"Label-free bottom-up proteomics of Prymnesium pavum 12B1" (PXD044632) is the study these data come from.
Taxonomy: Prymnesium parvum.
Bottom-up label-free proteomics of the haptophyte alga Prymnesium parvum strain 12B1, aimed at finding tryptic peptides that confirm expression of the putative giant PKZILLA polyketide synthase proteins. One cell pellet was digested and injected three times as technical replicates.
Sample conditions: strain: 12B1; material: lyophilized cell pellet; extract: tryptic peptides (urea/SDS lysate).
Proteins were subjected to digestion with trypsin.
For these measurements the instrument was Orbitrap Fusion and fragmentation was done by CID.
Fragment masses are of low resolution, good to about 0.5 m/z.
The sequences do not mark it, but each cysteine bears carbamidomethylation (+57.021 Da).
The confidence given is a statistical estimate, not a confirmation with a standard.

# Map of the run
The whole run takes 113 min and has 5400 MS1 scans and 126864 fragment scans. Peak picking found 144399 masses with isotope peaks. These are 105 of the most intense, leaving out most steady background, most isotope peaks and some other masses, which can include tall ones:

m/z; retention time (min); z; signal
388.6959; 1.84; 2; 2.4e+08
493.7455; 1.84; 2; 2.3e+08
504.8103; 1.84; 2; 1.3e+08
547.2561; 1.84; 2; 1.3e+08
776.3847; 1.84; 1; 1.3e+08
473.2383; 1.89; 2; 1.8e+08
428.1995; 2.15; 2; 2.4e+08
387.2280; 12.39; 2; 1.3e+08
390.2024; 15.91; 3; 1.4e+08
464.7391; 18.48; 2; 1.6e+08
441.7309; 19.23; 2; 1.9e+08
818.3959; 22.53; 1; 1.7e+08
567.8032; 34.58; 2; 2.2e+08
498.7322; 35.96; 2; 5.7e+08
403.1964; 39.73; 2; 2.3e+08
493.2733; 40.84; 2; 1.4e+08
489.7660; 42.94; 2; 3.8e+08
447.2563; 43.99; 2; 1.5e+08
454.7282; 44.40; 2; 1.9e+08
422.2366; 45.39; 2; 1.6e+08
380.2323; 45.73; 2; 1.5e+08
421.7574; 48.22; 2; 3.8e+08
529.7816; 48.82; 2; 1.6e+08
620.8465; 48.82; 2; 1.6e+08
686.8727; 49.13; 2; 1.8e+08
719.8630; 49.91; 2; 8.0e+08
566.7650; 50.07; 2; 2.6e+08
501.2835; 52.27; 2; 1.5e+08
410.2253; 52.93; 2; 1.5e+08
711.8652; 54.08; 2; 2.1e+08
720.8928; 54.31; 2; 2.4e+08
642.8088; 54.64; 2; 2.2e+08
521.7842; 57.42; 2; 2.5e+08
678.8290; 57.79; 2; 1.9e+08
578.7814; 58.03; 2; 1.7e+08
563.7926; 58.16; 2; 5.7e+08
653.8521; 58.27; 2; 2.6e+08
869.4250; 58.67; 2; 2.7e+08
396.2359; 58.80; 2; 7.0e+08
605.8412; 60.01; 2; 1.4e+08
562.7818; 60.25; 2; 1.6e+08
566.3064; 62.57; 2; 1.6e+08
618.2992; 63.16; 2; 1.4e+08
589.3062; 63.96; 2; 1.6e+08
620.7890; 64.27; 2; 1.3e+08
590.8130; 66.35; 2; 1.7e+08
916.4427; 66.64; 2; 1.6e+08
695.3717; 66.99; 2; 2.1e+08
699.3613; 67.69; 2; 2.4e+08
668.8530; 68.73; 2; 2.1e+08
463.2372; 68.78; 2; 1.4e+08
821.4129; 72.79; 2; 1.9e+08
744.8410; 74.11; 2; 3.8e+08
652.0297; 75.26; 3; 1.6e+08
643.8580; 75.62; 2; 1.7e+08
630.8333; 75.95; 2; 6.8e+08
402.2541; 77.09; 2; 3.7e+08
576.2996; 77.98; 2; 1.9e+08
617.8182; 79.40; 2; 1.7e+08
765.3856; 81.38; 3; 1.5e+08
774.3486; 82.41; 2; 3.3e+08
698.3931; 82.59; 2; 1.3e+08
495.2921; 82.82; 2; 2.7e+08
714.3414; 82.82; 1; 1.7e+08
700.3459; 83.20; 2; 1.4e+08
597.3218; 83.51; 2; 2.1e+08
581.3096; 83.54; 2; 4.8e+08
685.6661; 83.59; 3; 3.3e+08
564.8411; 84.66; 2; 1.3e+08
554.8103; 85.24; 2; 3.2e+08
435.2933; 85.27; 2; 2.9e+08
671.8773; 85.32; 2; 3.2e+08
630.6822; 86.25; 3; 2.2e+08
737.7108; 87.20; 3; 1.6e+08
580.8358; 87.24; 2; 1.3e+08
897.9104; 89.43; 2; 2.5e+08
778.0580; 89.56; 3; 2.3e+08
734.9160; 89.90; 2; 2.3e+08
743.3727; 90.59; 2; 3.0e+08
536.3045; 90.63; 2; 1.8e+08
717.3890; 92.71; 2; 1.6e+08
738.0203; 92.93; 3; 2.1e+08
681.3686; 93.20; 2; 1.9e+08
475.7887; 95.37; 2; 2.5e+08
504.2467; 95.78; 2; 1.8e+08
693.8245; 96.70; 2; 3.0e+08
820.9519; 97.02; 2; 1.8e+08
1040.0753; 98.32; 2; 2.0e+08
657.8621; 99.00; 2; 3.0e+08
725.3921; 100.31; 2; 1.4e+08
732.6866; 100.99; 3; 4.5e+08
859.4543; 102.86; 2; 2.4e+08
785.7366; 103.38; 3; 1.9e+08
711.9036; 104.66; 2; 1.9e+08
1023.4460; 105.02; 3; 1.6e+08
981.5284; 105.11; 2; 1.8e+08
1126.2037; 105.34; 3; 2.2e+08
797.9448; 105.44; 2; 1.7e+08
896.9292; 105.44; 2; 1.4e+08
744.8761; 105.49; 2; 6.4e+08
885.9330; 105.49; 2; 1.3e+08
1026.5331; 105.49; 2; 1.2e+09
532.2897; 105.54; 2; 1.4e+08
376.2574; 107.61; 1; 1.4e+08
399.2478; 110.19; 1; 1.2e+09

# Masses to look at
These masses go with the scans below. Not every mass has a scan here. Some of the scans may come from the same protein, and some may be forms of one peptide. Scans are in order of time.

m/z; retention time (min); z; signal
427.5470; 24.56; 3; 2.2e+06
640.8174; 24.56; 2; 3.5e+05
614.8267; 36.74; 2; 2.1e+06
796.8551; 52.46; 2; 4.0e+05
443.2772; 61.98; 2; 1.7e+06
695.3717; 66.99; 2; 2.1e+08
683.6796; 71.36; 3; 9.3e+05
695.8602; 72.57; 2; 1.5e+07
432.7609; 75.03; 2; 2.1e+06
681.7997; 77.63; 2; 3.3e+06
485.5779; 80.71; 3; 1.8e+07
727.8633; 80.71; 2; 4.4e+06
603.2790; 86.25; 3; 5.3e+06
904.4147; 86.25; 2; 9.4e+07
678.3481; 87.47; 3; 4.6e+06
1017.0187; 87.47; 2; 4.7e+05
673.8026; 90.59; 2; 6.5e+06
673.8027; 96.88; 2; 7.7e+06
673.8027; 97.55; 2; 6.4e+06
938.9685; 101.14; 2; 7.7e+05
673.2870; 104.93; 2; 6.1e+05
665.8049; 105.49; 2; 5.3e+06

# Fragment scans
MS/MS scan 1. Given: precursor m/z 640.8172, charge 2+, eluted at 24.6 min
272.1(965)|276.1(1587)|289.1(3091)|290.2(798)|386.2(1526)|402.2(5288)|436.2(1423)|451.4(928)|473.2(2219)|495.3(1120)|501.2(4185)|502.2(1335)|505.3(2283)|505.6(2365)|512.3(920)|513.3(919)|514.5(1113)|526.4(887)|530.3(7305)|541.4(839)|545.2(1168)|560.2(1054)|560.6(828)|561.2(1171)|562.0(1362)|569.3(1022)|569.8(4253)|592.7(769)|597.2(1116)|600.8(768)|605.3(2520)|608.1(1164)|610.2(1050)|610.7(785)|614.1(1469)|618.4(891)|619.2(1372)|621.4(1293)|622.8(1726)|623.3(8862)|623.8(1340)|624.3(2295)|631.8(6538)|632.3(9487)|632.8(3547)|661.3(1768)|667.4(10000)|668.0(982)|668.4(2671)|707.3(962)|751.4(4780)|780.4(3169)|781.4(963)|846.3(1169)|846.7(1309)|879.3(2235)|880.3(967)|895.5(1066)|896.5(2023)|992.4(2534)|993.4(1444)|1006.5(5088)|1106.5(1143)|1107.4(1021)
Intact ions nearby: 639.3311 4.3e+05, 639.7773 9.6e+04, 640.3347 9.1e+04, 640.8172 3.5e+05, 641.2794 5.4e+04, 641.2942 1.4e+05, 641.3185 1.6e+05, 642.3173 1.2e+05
Annotation:
y2+ +NR	289.1
y3+ +I	402.2
y4+ +Q	530.3
y5+ +H	667.4
y6+ +I	780.4
y7+ +D	895.5
y8++ +N	505.3
y9++ +E	569.8
y10++ +A	605.3
b3+ +AAE	272.1
b4+ +N	386.2
b5+ +D	501.2
b6+ +I	614.1
b7+ +H	751.4
b8+ +Q	879.3
b9+ +I	992.4
b10+ +N	1106.5
y4-H2O+	512.3
b6-NH3+	597.2
p-H2O++	631.8
b5+ M+1	502.2
y6+ M+1	781.4
b8+ M+1	880.3
b9+ M+1	993.4
Top candidate: AAENDIHQINR - very high
Protein: NADH dehydrogenase [ubiquinone] 1 alpha subcomplex subunit 6 (AB1Y20_002291, A0AB34J8R1)

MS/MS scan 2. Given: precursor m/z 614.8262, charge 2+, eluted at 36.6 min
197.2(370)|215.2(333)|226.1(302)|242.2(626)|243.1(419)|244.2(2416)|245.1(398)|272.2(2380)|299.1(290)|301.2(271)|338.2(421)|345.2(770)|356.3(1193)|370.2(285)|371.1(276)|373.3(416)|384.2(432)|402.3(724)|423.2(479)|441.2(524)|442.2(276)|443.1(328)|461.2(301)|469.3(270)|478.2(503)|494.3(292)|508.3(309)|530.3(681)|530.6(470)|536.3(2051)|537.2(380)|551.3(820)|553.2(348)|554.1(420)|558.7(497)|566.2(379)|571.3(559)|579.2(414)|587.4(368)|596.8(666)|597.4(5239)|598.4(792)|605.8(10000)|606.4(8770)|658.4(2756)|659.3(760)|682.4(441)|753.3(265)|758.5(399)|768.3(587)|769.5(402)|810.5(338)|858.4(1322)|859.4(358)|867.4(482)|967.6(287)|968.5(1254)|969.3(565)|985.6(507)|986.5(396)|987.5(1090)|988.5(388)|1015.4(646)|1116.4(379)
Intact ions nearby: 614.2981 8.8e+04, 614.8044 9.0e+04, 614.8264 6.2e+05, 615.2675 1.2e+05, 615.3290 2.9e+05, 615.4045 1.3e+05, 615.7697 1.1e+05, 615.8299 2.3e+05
Annotation:
y2+ +PK	244.2
y3+ +T	345.2
y4+ +G	402.3
y5+ +Q	530.3
y6+ +Q	658.4
y8+ +SI	858.4
y9+ +E	987.5
y9++	494.3
y10++ +L	551.3
b2+ +QL	242.2
b5+ +ESI	571.3
b9+	985.6
y4-H2O+	384.2
b4-NH3+	441.2
b5-H2O+	553.2
b6-NH3+	682.4
b7-NH3+	810.5
b8-NH3+	867.4
b9-NH3+	968.5
p-H2O++	605.8
y6+ M+1	659.3
y8+ M+1	859.4
b9-NH3+ M+1	969.3
b9+ M+1	986.5
y9+ M+1	988.5
Top candidate: QLESIQQGTPK - very high
Protein: Uncharacterized protein (AB1Y20_004081, A0AB34J9I0)

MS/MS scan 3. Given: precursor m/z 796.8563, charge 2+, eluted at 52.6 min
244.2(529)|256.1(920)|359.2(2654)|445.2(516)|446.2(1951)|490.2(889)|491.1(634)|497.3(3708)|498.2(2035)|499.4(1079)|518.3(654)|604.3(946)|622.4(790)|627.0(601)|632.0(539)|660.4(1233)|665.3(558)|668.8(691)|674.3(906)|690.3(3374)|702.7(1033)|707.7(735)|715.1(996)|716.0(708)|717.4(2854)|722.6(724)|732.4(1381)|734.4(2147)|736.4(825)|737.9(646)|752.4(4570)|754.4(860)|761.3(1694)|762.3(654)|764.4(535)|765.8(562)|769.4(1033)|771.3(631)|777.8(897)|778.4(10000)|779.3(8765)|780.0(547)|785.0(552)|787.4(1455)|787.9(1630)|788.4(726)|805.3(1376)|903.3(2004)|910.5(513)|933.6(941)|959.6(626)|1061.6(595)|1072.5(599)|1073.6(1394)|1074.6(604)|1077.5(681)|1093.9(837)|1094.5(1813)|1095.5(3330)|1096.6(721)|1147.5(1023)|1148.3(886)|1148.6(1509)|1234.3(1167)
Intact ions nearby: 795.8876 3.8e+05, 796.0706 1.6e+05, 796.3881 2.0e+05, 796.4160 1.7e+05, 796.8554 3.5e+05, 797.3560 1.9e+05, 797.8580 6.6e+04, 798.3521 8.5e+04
Annotation:
y3+ +PSR	359.2
y4+ +S	446.2
y6+ +PF	690.3
y7+ +D	805.3
y8+ +Q	933.6
y9+ +Q	1061.6
y10+ +S	1148.6
y12++ +AQ	674.3
b4+	445.2
b6+ +SQ	660.4
b8+ +QD	903.3
b10+ +PF	1147.5
b11+ +S	1234.3
y2-H2O+	244.2
y7-H2O+	787.4
b7-NH3+	771.3
p-H2O++	787.9
b10+ M+1	1148.3
Top candidate: MNAQSQQDPFSPSR - very high
Protein: Uncharacterized protein (AB1Y20_020432, A0AB34JXC4)

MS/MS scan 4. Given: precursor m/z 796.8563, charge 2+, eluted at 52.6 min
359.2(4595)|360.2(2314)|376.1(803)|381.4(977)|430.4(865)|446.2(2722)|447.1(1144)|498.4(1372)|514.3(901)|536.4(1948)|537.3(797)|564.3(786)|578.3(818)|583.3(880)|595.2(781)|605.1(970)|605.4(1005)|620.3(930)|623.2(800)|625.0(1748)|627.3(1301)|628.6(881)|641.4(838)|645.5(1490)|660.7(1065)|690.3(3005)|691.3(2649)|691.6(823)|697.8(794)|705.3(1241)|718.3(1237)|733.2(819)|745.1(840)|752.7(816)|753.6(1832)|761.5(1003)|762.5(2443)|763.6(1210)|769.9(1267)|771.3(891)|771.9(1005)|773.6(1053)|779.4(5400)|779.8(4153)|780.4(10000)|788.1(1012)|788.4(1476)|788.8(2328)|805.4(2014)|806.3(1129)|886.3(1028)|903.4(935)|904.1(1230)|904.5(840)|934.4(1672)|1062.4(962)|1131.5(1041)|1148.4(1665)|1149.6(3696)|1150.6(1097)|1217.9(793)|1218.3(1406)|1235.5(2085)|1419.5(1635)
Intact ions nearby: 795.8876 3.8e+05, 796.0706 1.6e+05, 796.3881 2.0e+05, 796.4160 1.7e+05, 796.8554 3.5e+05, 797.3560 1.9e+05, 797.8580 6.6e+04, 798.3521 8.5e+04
The same precursor as scan 3 and at about the same time. Shared peaks include that scan's b8+, y3+, y4+, y6+, y7+ and y10+.
Annotation:
y3+ +PSR	359.2
y4+ +S	446.2
y6+ +PF	690.3
y7+ +D	805.4
y10+ +SQQ	1148.4
b8+	903.4
y10-NH3+	1131.5
b7-NH3+	771.3
b8-NH3+	886.3
p-H2O++	788.1
y7+ M+1	806.3
Top candidate: MNAQSQQDPFSPSR - high
Protein: Uncharacterized protein (AB1Y20_020432, A0AB34JXC4)

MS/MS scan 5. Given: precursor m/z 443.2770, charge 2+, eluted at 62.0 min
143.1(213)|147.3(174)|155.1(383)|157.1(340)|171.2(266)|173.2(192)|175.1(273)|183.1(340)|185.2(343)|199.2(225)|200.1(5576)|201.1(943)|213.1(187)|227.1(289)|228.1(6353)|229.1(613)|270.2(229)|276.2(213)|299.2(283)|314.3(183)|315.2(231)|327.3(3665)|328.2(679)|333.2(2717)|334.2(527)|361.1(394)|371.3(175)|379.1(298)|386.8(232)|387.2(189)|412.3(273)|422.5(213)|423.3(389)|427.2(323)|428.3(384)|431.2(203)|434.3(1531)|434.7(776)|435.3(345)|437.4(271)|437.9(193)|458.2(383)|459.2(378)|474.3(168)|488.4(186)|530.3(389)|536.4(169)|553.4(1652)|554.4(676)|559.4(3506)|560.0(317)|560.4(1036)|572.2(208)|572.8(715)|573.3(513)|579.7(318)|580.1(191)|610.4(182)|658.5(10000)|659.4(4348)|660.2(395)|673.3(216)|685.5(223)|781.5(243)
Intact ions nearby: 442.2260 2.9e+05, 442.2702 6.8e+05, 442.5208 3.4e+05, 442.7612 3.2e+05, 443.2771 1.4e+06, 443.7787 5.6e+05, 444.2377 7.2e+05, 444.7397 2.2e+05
Annotation:
y1+ +R	175.1
y2+ +T	276.2
y3+ +G	333.2
y5+ +IL	559.4
y6+ +V	658.5
b2+ +NI	228.1
b3+ +V	327.3
b5+ +IL	553.4
b6+ +G	610.4
y1-H2O+	157.1
y3-H2O+	315.2
y4-H2O+	428.3
b4-NH3+	423.3
b5-NH3+	536.4
a2+	200.1
a3+	299.2
a4+	412.3
p-H2O++	434.3
b5+ M+1	554.4
y6+ M+1	659.4
Top candidate: NIVILGTR - very high
Protein: Uncharacterized protein (AB1Y20_004081, A0AB34J9I0)

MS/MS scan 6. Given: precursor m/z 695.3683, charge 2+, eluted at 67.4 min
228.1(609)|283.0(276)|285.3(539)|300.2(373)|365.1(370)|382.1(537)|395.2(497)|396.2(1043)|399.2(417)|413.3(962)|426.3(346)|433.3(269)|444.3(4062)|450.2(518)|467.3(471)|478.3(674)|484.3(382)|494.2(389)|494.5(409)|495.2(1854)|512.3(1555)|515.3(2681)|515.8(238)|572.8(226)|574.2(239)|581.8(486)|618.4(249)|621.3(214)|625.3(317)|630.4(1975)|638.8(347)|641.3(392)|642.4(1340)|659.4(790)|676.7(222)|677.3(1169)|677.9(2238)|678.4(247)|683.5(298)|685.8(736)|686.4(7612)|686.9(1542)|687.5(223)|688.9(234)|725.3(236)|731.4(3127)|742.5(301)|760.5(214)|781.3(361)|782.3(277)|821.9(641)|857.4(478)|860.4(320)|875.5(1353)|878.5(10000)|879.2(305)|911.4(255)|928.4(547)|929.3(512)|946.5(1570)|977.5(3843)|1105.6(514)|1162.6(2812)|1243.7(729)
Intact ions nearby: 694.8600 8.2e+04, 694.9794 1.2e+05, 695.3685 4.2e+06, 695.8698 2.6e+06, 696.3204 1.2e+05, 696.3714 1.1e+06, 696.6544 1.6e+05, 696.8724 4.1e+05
Annotation:
y4+	444.3
y5+ +A	515.3
y6+ +D	630.4
y7+ +T	731.4
y8+ +F	878.5
y9+ +V	977.5
y10+ +Q	1105.6
y11+ +G	1162.6
y11++	581.8
b3+ +LNG	285.3
b4+ +Q	413.3
b5+ +V	512.3
b6+ +F	659.4
b7+ +T	760.5
b8+ +D	875.5
b9+ +A	946.5
b12+ +PTV	1243.7
y4-H2O+	426.3
y8-H2O+	860.4
b4-H2O+	395.2
b4-NH3+	396.2
b5-NH3+	495.2
b6-H2O+	641.3
b6-NH3+	642.4
b7-H2O+	742.5
b8-H2O+	857.4
b9-H2O+	928.4
a5+	484.3
p-H2O++	686.4
Top candidate: LNGQVFTDAPTVK - very high
Protein: Photosystem II CP47 reaction center protein (psbB, Q2WEE6)

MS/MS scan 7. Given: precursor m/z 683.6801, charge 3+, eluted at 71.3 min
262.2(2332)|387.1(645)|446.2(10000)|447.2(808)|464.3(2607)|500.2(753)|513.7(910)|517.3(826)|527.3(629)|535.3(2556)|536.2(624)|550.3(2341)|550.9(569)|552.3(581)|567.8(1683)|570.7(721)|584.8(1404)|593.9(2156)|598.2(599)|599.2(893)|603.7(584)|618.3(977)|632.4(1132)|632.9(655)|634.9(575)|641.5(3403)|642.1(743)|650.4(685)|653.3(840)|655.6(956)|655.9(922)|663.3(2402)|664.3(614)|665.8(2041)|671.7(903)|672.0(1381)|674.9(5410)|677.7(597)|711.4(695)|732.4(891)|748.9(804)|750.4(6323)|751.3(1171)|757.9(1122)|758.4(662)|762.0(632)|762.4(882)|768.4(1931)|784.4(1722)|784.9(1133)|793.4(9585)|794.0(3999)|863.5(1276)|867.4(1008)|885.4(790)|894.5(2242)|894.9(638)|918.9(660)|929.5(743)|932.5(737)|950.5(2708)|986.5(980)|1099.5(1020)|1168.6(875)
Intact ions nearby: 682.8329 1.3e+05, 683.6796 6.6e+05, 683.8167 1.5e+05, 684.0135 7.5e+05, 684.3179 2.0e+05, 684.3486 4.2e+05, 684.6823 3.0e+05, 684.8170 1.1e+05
Annotation:
y2+ +SR	262.2
y3+ +W(ox)	464.3
y4+ +A	535.3
y5+ +Q	663.3
y6+ +S	750.4
y7+ +L	863.5
y8+ +S	950.5
b8+	929.5
b9+ +G	986.5
b10+ +L	1099.5
b10++	550.3
b11++ +S	593.9
b12++ +L	650.4
b14++ +SQ	757.9
b15++ +A	793.4
b16++ +W(ox)	894.5
y3-H2O+	446.2
y4-H2O+	517.3
y6-H2O+	732.4
y8-H2O+	932.5
b12-H2O++	641.5
b14-H2O++	748.9
p-H2O+++	677.7
y3-H2O+ M+1	447.2
y4+ M+1	536.2
y5+ M+1	664.3
y6+ M+1	751.3
Top candidate: RVETSLNEGLSLSQAW(ox)SR - high
Protein: Photosystem II CP47 reaction center protein (psbB, Q2WEE6)

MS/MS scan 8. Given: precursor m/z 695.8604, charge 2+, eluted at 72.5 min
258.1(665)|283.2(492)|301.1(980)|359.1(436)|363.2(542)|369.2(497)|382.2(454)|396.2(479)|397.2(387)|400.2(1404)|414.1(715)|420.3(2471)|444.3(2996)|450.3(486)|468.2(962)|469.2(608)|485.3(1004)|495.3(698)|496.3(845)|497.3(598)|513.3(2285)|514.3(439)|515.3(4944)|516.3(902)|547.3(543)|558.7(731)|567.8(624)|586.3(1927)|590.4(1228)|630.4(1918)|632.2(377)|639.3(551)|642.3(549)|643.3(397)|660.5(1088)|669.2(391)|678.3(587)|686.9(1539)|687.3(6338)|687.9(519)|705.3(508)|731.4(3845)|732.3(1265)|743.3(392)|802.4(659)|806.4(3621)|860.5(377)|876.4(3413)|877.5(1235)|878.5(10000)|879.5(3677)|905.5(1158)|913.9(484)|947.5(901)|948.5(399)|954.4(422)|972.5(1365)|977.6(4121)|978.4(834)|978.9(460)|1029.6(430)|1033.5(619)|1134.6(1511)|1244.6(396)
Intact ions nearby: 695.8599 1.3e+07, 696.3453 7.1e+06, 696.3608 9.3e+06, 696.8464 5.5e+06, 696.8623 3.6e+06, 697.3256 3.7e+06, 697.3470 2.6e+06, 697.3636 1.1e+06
Compared with scan 6, the neutral mass is about 0.98 Da heavier. The peaks in common include that scan's y4+, y5+, y6+, y7+, y8+ and y9+.
Annotation:
y4+	444.3
y5+ +A	515.3
y6+ +D	630.4
y7+ +T	731.4
y8+ +F	878.5
y9+ +V	977.6
y12++ +N(deam)GQ	639.3
b4+	414.1
b5+ +V	513.3
b6+ +F	660.5
b8+ +TD	876.4
b9+ +A	947.5
b12+ +PTV	1244.6
y8-H2O+	860.5
b4-H2O+	396.2
b5-H2O+	495.3
b5-NH3+	496.3
b6-H2O+	642.3
b7-H2O+	743.3
a5+	485.3
p-H2O++	687.3
b5+ M+1	514.3
y5+ M+1	516.3
y7+ M+1	732.3
b8+ M+1	877.5
y8+ M+1	879.5
b9+ M+1	948.5
y9+ M+1	978.4
Top candidate: LN(deam)GQVFTDAPTVK - very high
Protein: Photosystem II CP47 reaction center protein (psbB, Q2WEE6)

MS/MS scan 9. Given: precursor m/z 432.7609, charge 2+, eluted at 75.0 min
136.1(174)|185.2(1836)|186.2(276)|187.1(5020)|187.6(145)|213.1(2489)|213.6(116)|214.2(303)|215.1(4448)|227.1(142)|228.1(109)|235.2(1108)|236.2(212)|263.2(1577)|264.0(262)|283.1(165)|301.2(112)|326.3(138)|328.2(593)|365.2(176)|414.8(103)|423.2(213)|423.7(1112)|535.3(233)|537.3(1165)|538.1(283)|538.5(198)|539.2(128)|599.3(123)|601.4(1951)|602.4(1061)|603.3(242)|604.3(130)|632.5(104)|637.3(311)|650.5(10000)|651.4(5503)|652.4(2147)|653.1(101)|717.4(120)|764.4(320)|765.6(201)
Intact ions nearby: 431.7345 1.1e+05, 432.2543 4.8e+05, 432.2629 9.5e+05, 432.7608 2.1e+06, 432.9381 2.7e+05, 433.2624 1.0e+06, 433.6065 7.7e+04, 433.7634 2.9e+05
Annotation:
y5+	537.3
y6+ +L	650.5
b2+ +TL	215.1
b3+ +L	328.2
a2+	187.1
p-H2O++	423.7
y5+ M+1	538.1
y6+ M+1	651.4
Top candidate: TLLTAAFK - moderate
Protein: NADH dehydrogenase [ubiquinone] 1 alpha subcomplex subunit 6 (AB1Y20_002291, A0AB34J8R1), if the peptide is right

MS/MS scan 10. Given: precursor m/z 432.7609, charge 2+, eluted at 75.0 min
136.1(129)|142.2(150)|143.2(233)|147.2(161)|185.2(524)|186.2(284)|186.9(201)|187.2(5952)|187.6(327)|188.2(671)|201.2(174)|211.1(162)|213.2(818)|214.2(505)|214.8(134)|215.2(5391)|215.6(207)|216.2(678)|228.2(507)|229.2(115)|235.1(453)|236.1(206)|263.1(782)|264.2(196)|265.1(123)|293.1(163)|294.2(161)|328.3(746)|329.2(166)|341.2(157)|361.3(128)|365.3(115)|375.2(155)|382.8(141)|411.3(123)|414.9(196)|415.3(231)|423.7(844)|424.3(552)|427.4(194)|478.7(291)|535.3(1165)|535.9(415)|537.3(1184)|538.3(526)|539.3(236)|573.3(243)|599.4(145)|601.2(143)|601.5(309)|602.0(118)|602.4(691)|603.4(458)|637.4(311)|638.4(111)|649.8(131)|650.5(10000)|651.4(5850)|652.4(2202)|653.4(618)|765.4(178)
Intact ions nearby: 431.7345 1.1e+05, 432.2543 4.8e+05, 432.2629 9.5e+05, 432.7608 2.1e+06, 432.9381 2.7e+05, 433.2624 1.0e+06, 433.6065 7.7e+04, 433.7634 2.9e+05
Annotation:
y5+	537.3
y6+ +L	650.5
b2+ +TL	215.2
b3+ +L	328.3
a2+	187.2
p-H2O++	423.7
y5+ M+1	538.3
Top candidate: TLLTAAFK - high
Protein: NADH dehydrogenase [ubiquinone] 1 alpha subcomplex subunit 6 (AB1Y20_002291, A0AB34J8R1)

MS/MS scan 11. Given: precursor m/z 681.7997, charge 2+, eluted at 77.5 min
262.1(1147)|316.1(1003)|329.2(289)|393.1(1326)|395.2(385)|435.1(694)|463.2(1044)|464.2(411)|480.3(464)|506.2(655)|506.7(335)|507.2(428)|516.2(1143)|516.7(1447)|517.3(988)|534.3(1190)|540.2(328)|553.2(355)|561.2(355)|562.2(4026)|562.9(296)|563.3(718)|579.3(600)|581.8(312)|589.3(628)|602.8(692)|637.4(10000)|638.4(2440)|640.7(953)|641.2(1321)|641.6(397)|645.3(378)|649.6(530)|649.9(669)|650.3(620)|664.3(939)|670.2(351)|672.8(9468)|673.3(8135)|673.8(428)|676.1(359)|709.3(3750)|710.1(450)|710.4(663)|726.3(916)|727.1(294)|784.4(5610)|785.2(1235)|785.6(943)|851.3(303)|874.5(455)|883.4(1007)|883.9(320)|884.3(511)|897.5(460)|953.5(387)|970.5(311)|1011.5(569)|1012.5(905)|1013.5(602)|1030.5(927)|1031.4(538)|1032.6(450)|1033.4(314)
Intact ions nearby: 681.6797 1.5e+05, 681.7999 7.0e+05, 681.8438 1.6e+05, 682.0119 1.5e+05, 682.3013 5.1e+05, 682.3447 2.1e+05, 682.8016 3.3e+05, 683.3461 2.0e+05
Annotation:
y2+ +SR	262.1
y4+ +FM	540.2
y5+ +P	637.4
y6+ +M(ox)	784.4
y7+ +V	883.4
y8+ +F	1030.5
y8++	516.2
y9++ +M(ox)	589.3
b4+	480.3
b5+ +V	579.3
b6+ +M(ox)	726.3
b8+ +PF	970.5
y8-H2O+	1012.5
b3-NH3+	316.1
b4-NH3+	463.2
b5-H2O+	561.2
b5-NH3+	562.2
b6-NH3+	709.3
b8-NH3+	953.5
y3+ or y6++	393.1
p-H2O++	672.8
b4-NH3+ M+1	464.2
y5+ M+1	638.4
b6-NH3+ M+1	710.1
b6+ M+1	727.1
y6+ M+1	785.2
y8+ M+1	1031.4
Top candidate: QGM(ox)FVM(ox)PFMSR - very high
Protein: Photosystem II CP47 reaction center protein (psbB, Q2WEE6)

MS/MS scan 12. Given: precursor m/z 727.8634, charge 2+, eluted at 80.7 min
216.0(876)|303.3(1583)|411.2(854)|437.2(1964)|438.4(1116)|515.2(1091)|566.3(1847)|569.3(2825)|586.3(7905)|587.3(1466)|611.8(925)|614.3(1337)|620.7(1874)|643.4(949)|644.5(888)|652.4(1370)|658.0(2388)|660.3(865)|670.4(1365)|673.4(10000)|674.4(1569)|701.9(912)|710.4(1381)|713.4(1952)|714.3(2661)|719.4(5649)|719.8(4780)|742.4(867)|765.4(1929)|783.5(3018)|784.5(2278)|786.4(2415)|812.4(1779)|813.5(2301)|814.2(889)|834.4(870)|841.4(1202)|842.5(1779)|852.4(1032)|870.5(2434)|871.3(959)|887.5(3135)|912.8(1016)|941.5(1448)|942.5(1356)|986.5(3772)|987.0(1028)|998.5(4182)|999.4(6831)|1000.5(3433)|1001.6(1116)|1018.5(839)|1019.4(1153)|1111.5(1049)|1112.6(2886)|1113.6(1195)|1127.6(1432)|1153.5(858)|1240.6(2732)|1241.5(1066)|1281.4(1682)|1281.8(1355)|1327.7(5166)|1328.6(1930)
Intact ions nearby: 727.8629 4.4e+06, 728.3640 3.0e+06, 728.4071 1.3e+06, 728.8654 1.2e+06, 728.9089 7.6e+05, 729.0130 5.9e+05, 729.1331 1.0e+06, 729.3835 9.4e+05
Annotation:
y3+ +FDR	437.2
y4+ +E	566.3
y5+ +F	713.4
y6+ +V	812.4
y7+ +E	941.5
y8+ +G	998.5
y9+ +L	1111.5
b2+ +KS	216.0
b6+	643.4
b7+ +V	742.4
b9+ +FE	1018.5
p-NH3++	719.8
Top candidate: KSQLGEVFEFDR - very high
Protein: Photosystem II CP47 reaction center protein (psbB, Q2WEE6)

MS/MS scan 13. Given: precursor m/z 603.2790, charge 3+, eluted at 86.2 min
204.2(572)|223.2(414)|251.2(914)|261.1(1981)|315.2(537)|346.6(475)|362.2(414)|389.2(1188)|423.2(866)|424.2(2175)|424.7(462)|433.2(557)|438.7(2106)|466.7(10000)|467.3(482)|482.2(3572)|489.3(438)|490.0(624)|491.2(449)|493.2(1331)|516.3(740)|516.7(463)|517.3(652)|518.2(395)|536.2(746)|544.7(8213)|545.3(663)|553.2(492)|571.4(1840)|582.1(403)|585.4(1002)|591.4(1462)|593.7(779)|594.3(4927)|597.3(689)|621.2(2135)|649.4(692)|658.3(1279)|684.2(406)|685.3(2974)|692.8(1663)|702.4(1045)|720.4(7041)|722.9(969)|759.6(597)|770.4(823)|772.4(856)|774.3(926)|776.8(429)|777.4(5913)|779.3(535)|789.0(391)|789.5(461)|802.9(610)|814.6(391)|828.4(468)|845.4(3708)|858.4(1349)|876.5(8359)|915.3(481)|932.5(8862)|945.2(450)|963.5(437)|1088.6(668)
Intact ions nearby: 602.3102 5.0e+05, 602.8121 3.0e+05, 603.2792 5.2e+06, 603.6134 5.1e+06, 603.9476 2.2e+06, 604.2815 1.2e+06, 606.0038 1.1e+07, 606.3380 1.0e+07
Annotation:
y2+ +GK	204.2
y3+ +G	261.1
y4+ +Y	424.2
y5+ +F	571.4
y6+ +N	685.3
y7+ +C	845.4
y7++	423.2
y8+ +S	932.5
y8++	466.7
y9++ +V	516.3
y10+ +G	1088.6
y10++	544.7
y11++ +V	594.3
y12++ +Q	658.3
y13++ +E	722.9
y14++ +I	779.3
b2+ +YS	251.2
b4+ +IE	493.2
b5+ +Q	621.2
b6+ +V	720.4
b7+ +G	777.4
b7++	389.2
b8+ +V	876.5
b8++	438.7
b9+ +S	963.5
b9++	482.2
b12++ +CNF	692.8
b13++ +Y	774.3
b14++ +G	802.9
y7-NH3+	828.4
y11-H2O++	585.4
y12-H2O++	649.4
y14-H2O++	770.4
b6-H2O+	702.4
b8-H2O+	858.4
a2+	223.2
Top candidate: YSIEQVGVSCNFYGGK - very high
Protein: Photosystem II CP47 reaction center protein (psbB, Q2WEE6)

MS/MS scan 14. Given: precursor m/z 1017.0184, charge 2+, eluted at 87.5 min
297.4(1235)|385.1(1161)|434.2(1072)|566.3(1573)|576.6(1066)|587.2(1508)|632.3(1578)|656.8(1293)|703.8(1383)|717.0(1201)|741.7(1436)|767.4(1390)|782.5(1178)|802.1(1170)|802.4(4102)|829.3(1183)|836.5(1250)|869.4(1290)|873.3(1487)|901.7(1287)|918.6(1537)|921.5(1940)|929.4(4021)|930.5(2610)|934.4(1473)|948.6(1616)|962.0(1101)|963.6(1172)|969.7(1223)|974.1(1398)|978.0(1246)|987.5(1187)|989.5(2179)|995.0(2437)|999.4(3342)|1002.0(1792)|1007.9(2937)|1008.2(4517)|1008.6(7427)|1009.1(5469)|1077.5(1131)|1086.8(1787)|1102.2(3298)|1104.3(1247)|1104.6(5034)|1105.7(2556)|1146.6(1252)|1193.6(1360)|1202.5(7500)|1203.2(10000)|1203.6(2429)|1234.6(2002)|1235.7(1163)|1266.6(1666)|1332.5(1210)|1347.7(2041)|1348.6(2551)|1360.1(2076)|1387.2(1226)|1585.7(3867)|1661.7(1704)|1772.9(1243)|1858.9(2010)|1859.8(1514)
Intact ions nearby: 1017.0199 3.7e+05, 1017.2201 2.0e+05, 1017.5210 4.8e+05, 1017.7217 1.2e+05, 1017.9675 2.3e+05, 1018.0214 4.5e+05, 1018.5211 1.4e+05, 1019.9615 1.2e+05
Annotation:
y8+	934.4
y10+ +GL	1104.6
y12+ +NE	1347.7
b3+ +RVE	385.1
b8+	929.4
b15+	1585.7
b17+ +WS	1858.9
b7-H2O+	782.5
p-H2O++	1008.2
b8+ M+1	930.5
y10+ M+1	1105.7
b17+ M+1	1859.8
Top candidate: RVETSLNEGLSLSQAWSR - high
Protein: Photosystem II CP47 reaction center protein (psbB, Q2WEE6)

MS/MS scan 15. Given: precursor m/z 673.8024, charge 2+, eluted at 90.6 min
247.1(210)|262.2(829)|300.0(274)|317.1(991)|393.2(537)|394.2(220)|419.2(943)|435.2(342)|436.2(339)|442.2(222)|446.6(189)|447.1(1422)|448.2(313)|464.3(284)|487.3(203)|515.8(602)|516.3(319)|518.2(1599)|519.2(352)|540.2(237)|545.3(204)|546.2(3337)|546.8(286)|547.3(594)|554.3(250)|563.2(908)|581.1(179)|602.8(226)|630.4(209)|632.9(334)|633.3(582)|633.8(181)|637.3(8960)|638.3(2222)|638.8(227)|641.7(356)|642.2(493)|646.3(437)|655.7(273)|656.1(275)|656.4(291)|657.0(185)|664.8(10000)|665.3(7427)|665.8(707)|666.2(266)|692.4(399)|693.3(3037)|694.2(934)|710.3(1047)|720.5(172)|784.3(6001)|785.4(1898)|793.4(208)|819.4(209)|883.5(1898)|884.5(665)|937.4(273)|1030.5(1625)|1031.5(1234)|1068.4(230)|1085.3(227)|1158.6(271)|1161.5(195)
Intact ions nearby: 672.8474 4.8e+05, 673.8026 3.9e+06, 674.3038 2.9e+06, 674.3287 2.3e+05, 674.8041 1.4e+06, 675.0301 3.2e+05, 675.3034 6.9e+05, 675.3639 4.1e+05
Relative to scan 11, the neutral mass is about 15.99 Da lighter. The peaks in common include that scan's y2+, y4+, y5+, y6+, y7+, y8+ and y8++. Moved by the same mass: scan 11's b4+ to 464.3, b5+ to 563.2, b6+ to 710.3.
Annotation:
y2+ +SR	262.2
y3+ +M	393.2
y4+ +F	540.2
y5+ +P	637.3
y6+ +M(ox)	784.3
y7+ +V	883.5
y8+ +F	1030.5
y8++	515.8
y9+ +M	1161.5
b3+ +QGM	317.1
b4+ +F	464.3
b5+ +V	563.2
b6+ +M(ox)	710.3
b3-NH3+	300.0
b4-NH3+	447.1
b5-H2O+	545.3
b5-NH3+	546.2
b6-H2O+	692.4
b6-NH3+	693.3
b8-NH3+	937.4
b9-NH3+	1068.4
p-H2O++	664.8
b4-NH3+ M+1	448.2
y5+ M+1	638.3
b6-NH3+ M+1	694.2
y6+ M+1	785.4
y7+ M+1	884.5
y8+ M+1	1031.5
Top candidate: QGMFVM(ox)PFMSR - very high
Protein: Photosystem II CP47 reaction center protein (psbB, Q2WEE6)

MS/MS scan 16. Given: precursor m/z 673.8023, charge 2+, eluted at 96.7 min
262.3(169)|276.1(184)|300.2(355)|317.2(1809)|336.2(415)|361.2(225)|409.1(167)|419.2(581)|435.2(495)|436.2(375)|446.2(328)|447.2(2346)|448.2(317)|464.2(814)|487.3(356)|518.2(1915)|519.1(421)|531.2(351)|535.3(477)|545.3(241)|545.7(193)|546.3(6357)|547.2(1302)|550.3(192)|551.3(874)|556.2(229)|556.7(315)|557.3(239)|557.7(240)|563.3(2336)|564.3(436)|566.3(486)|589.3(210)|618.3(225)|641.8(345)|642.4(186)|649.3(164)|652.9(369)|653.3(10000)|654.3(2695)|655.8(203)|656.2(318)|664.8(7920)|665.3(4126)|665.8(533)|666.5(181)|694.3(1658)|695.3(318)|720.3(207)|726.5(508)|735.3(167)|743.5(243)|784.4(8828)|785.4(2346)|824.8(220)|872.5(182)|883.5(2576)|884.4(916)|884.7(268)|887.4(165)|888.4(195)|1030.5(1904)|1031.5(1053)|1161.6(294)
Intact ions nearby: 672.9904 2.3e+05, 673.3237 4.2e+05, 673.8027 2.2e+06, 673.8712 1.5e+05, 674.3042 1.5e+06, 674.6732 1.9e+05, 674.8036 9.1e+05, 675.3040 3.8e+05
The same precursor as scan 15, but 6 min later. A modification may sit on another residue here, which would move the fragments between the two sites. Shared peaks include scan 15's b3+, b4+, b5+, y2+, y6+, y7+, y8+ and y9+.
Annotation:
y2+ +SR	262.3
y4+ +FM(ox)	556.2
y5+ +P	653.3
y6+ +M	784.4
y7+ +V	883.5
y8+ +F	1030.5
y9+ +M	1161.6
b3+ +QGM	317.2
b4+ +F	464.2
b5+ +V	563.3
b6+ +M	694.3
b3-NH3+	300.2
b4-H2O+	446.2
b4-NH3+	447.2
b5-H2O+	545.3
b5-NH3+	546.3
a5+	535.3
p-H2O++	664.8
b4-NH3+ M+1	448.2
b5-NH3+ M+1	547.2
b5+ M+1	564.3
y5+ M+1	654.3
b6+ M+1	695.3
y6+ M+1	785.4
y7+ M+1	884.4
y8+ M+1	1031.5
Top candidate: QGMFVMPFM(ox)SR - very high
Protein: Photosystem II CP47 reaction center protein (psbB, Q2WEE6)

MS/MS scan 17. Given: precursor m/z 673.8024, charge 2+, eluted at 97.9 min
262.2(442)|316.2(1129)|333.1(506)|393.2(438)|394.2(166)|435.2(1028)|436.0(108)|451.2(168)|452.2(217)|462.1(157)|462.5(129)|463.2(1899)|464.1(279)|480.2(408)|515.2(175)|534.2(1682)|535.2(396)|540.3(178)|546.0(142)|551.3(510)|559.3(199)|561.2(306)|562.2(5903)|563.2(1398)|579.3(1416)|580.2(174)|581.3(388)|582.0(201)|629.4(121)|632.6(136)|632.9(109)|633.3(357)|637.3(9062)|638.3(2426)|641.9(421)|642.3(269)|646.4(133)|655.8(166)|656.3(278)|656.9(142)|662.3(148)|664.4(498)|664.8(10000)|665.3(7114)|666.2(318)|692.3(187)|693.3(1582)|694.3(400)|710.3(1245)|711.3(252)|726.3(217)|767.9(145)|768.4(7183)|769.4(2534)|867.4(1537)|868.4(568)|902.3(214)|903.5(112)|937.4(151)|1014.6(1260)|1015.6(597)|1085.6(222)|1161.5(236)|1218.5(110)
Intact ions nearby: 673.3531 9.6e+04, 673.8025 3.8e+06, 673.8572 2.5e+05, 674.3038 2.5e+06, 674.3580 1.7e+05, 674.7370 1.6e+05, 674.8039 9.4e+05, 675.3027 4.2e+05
Same precursor as scan 15, but 7 min later. A modification may sit on another residue here, which would move the fragments between the two sites. Shared peaks include that scan's b6+, y2+, y3+, y4+, y5+ and y9+.
Annotation:
y2+ +SR	262.2
y3+ +M	393.2
y4+ +F	540.3
y5+ +P	637.3
y6+ +M	768.4
y7+ +V	867.4
y8+ +F	1014.6
y9+ +M(ox)	1161.5
y9++	581.3
b3+ +QGM(ox)	333.1
b4+ +F	480.2
b5+ +V	579.3
b6+ +M	710.3
b9+ +PFM	1085.6
b3-NH3+	316.2
b4-NH3+	463.2
b5-H2O+	561.2
b5-NH3+	562.2
b6-NH3+	693.3
a4+	452.2
a5+	551.3
p-H2O++	664.8
y3+ M+1	394.2
b4-NH3+ M+1	464.1
b5-NH3+ M+1	563.2
b5+ M+1	580.2
y5+ M+1	638.3
b6-NH3+ M+1	694.3
b6+ M+1	711.3
y6+ M+1	769.4
y7+ M+1	868.4
y8+ M+1	1015.6
Top candidate: QGM(ox)FVMPFMSR - very high
Protein: Photosystem II CP47 reaction center protein (psbB, Q2WEE6)

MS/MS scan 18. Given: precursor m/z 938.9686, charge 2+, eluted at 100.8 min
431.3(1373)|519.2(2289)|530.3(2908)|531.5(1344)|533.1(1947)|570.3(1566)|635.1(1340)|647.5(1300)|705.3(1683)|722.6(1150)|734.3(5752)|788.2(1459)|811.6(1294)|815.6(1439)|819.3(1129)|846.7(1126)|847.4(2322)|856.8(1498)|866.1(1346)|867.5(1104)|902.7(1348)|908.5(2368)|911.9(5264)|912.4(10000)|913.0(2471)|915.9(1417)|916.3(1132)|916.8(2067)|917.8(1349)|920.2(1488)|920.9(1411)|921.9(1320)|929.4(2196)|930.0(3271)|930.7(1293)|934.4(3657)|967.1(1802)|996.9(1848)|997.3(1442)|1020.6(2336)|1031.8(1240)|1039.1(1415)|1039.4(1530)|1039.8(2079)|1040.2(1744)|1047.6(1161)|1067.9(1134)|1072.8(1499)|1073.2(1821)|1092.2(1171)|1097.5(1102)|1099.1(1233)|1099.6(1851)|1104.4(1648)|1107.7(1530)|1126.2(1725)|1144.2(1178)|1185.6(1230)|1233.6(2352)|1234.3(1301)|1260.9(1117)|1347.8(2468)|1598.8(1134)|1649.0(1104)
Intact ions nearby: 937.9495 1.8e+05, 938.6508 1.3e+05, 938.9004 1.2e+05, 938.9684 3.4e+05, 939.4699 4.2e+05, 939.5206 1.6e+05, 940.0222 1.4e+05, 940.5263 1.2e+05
Annotation:
y4+	519.2
y6+ +SQ	734.3
y7+ +L	847.4
y8+ +S	934.4
y9+ +L	1047.6
y10+ +G	1104.4
y11+ +E	1233.6
b5+	530.3
b15-NH3+	1598.8
p-H2O++	930.0
b5+ M+1	531.5
Top candidate: VETSLNEGLSLSQAWSR - very high
Protein: Photosystem II CP47 reaction center protein (psbB, Q2WEE6)

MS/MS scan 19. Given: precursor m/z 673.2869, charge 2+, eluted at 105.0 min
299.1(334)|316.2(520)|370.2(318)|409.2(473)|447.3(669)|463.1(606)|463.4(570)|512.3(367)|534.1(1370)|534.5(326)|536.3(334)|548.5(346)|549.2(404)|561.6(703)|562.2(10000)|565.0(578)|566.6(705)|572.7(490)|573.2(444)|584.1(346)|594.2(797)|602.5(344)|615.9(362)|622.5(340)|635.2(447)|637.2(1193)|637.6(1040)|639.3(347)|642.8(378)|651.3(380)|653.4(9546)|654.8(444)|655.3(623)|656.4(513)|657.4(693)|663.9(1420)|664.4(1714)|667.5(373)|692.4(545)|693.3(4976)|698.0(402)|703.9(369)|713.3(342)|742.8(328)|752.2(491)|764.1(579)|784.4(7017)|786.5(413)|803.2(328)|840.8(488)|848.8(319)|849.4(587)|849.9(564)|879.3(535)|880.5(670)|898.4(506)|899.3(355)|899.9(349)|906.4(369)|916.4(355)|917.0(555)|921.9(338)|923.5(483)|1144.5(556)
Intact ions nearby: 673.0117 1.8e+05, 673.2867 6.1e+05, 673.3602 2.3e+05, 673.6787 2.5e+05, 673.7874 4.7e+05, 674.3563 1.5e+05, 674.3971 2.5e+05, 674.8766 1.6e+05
Compared with scan 11, the neutral mass is about 17.03 Da lighter. The peaks in common include that scan's y6+. Moved by the same mass: scan 11's b4+ to 463.1, b5+ to 562.2.
Annotation:
y3+ +M(ox)SR	409.2
y5+ +PF	653.4
y6+ +M	784.4
b3+ +(pyro)-QGM(ox)	316.2
b4+ +F	463.1
b5+ +V	562.2
b6+ +M	693.3
b3-NH3+	299.1
p-H2O++	664.4
Top candidate: (pyro)-QGM(ox)FVMPFM(ox)SR - very high
Protein: Photosystem II CP47 reaction center protein (psbB, Q2WEE6)

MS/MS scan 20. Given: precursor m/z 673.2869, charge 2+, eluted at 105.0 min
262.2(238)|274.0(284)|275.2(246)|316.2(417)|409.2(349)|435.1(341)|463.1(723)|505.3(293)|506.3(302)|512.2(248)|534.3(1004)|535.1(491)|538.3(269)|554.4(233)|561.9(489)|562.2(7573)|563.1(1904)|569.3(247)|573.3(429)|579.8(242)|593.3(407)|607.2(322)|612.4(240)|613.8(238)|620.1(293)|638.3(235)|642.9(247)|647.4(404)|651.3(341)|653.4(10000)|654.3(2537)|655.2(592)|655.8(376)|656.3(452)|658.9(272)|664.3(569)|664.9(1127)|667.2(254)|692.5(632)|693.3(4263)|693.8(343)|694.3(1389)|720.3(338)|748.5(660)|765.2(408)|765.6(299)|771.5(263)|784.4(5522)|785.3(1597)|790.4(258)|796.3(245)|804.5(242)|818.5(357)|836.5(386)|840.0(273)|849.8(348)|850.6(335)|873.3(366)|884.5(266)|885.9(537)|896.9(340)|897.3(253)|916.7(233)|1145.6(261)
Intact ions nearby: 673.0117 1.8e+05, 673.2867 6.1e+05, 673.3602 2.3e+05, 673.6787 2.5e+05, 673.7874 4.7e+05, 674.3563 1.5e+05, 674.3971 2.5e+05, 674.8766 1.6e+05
Same precursor as scan 19 and at about the same time. Shared peaks include that scan's b3+, b4+, b5+, b6+, y3+, y5+ and y6+.
Annotation:
y2+ +SR	262.2
y3+ +M(ox)	409.2
y5+ +PF	653.4
y6+ +M	784.4
b3+ +(pyro)-QGM(ox)	316.2
b4+ +F	463.1
b5+ +V	562.2
b6+ +M	693.3
b7+ +P	790.4
y4-H2O+	538.3
a4+	435.1
a5+	534.3
b5+ M+1	563.1
y5+ M+1	654.3
y6+ M+1	785.3
Top candidate: (pyro)-QGM(ox)FVMPFM(ox)SR - very high
Protein: Photosystem II CP47 reaction center protein (psbB, Q2WEE6)

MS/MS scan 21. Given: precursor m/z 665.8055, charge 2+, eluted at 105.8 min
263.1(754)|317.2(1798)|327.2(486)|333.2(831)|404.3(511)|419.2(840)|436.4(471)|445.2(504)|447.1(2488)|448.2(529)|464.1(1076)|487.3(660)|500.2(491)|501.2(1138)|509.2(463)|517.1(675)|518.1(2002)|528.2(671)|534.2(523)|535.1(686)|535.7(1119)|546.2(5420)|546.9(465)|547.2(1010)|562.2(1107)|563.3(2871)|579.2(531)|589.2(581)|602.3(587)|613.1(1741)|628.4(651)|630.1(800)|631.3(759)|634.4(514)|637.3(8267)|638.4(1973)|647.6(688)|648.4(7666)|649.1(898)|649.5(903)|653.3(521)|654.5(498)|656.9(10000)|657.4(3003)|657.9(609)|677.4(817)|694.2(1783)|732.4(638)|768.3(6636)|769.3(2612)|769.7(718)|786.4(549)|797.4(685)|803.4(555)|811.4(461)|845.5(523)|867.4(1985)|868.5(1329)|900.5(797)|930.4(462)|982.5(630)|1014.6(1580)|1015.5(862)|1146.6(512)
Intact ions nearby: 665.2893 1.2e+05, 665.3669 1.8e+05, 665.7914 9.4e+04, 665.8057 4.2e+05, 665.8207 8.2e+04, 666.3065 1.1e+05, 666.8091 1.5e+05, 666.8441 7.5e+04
Against scan 16, the neutral mass is about 15.99 Da lighter. Shared peaks include scan 16's b3+, b4+, b5+ and b6+. Shifted by that mass: scan 16's y5+ to 637.3, y6+ to 768.3, y7+ to 867.4, y8+ to 1014.6.
Annotation:
y5+	637.3
y6+ +M	768.3
y7+ +V	867.4
y8+ +F	1014.6
b3+ +QGM	317.2
b4+ +F	464.1
b5+ +V	563.3
b6+ +M	694.2
b4-NH3+	447.1
b5-NH3+	546.2
b6-NH3+	677.4
p-H2O++	656.9
b4-NH3+ M+1	448.2
y5+ M+1	638.4
y6+ M+1	769.3
y7+ M+1	868.5
y8+ M+1	1015.5
Top candidate: QGMFVMPFMSR - high
Protein: Photosystem II CP47 reaction center protein (psbB, Q2WEE6)

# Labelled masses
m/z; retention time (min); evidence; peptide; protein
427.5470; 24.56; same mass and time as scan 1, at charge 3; AAENDIHQINR; NADH dehydrogenase [ubiquinone] 1 alpha subcomplex subunit 6 (A0AB34J8R1)
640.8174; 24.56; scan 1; AAENDIHQINR; NADH dehydrogenase [ubiquinone] 1 alpha subcomplex subunit 6 (A0AB34J8R1)
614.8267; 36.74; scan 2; QLESIQQGTPK; Uncharacterized protein (A0AB34J9I0)
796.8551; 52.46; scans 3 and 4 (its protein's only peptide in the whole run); MNAQSQQDPFSPSR; Uncharacterized protein (A0AB34JXC4) (rests on one peptide)
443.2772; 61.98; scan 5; NIVILGTR; Uncharacterized protein (A0AB34J9I0)
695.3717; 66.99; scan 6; LNGQVFTDAPTVK; psbB
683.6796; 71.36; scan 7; RVETSLNEGLSLSQAW(ox)SR; psbB
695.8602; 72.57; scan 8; LN(deam)GQVFTDAPTVK; psbB
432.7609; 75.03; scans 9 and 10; TLLTAAFK; NADH dehydrogenase [ubiquinone] 1 alpha subcomplex subunit 6 (A0AB34J8R1)
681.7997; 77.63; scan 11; QGM(ox)FVM(ox)PFMSR; psbB
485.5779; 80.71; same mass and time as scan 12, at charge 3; KSQLGEVFEFDR; psbB
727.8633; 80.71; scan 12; KSQLGEVFEFDR; psbB
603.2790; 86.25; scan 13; YSIEQVGVSCNFYGGK; psbB
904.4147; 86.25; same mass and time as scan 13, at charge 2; YSIEQVGVSCNFYGGK; psbB
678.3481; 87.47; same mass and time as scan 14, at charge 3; RVETSLNEGLSLSQAWSR; psbB
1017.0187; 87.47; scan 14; RVETSLNEGLSLSQAWSR; psbB
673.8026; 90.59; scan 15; QGMFVM(ox)PFMSR; psbB
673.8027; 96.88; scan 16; QGMFVMPFM(ox)SR; psbB
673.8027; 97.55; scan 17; QGM(ox)FVMPFMSR; psbB
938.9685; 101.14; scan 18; VETSLNEGLSLSQAWSR; psbB
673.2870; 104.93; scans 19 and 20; (pyro)-QGM(ox)FVMPFM(ox)SR; psbB
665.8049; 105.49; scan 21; QGMFVMPFMSR; psbB

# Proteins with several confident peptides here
- Scans 1 and 10: 2 peptides of NADH dehydrogenase [ubiquinone] 1 alpha subcomplex subunit 6 (AB1Y20_002291, A0AB34J8R1). These scans cover residues 61-68 and 71-81 of its 133 residues. Scan 9 may belong here too.
- Scans 2 and 5: 2 peptides of Uncharacterized protein (AB1Y20_004081, A0AB34J9I0). These scans cover residues 113-131 of its 264 residues.
- Scans 6, 7, 8, 11, 12, 13, 14, 15, 16, 17, 18, 19, 20 and 21: 6 peptides of Photosystem II CP47 reaction center protein (psbB, Q2WEE6). These scans cover residues 36-46, 265-282, 368-396 and 401-412 of its 453 residues.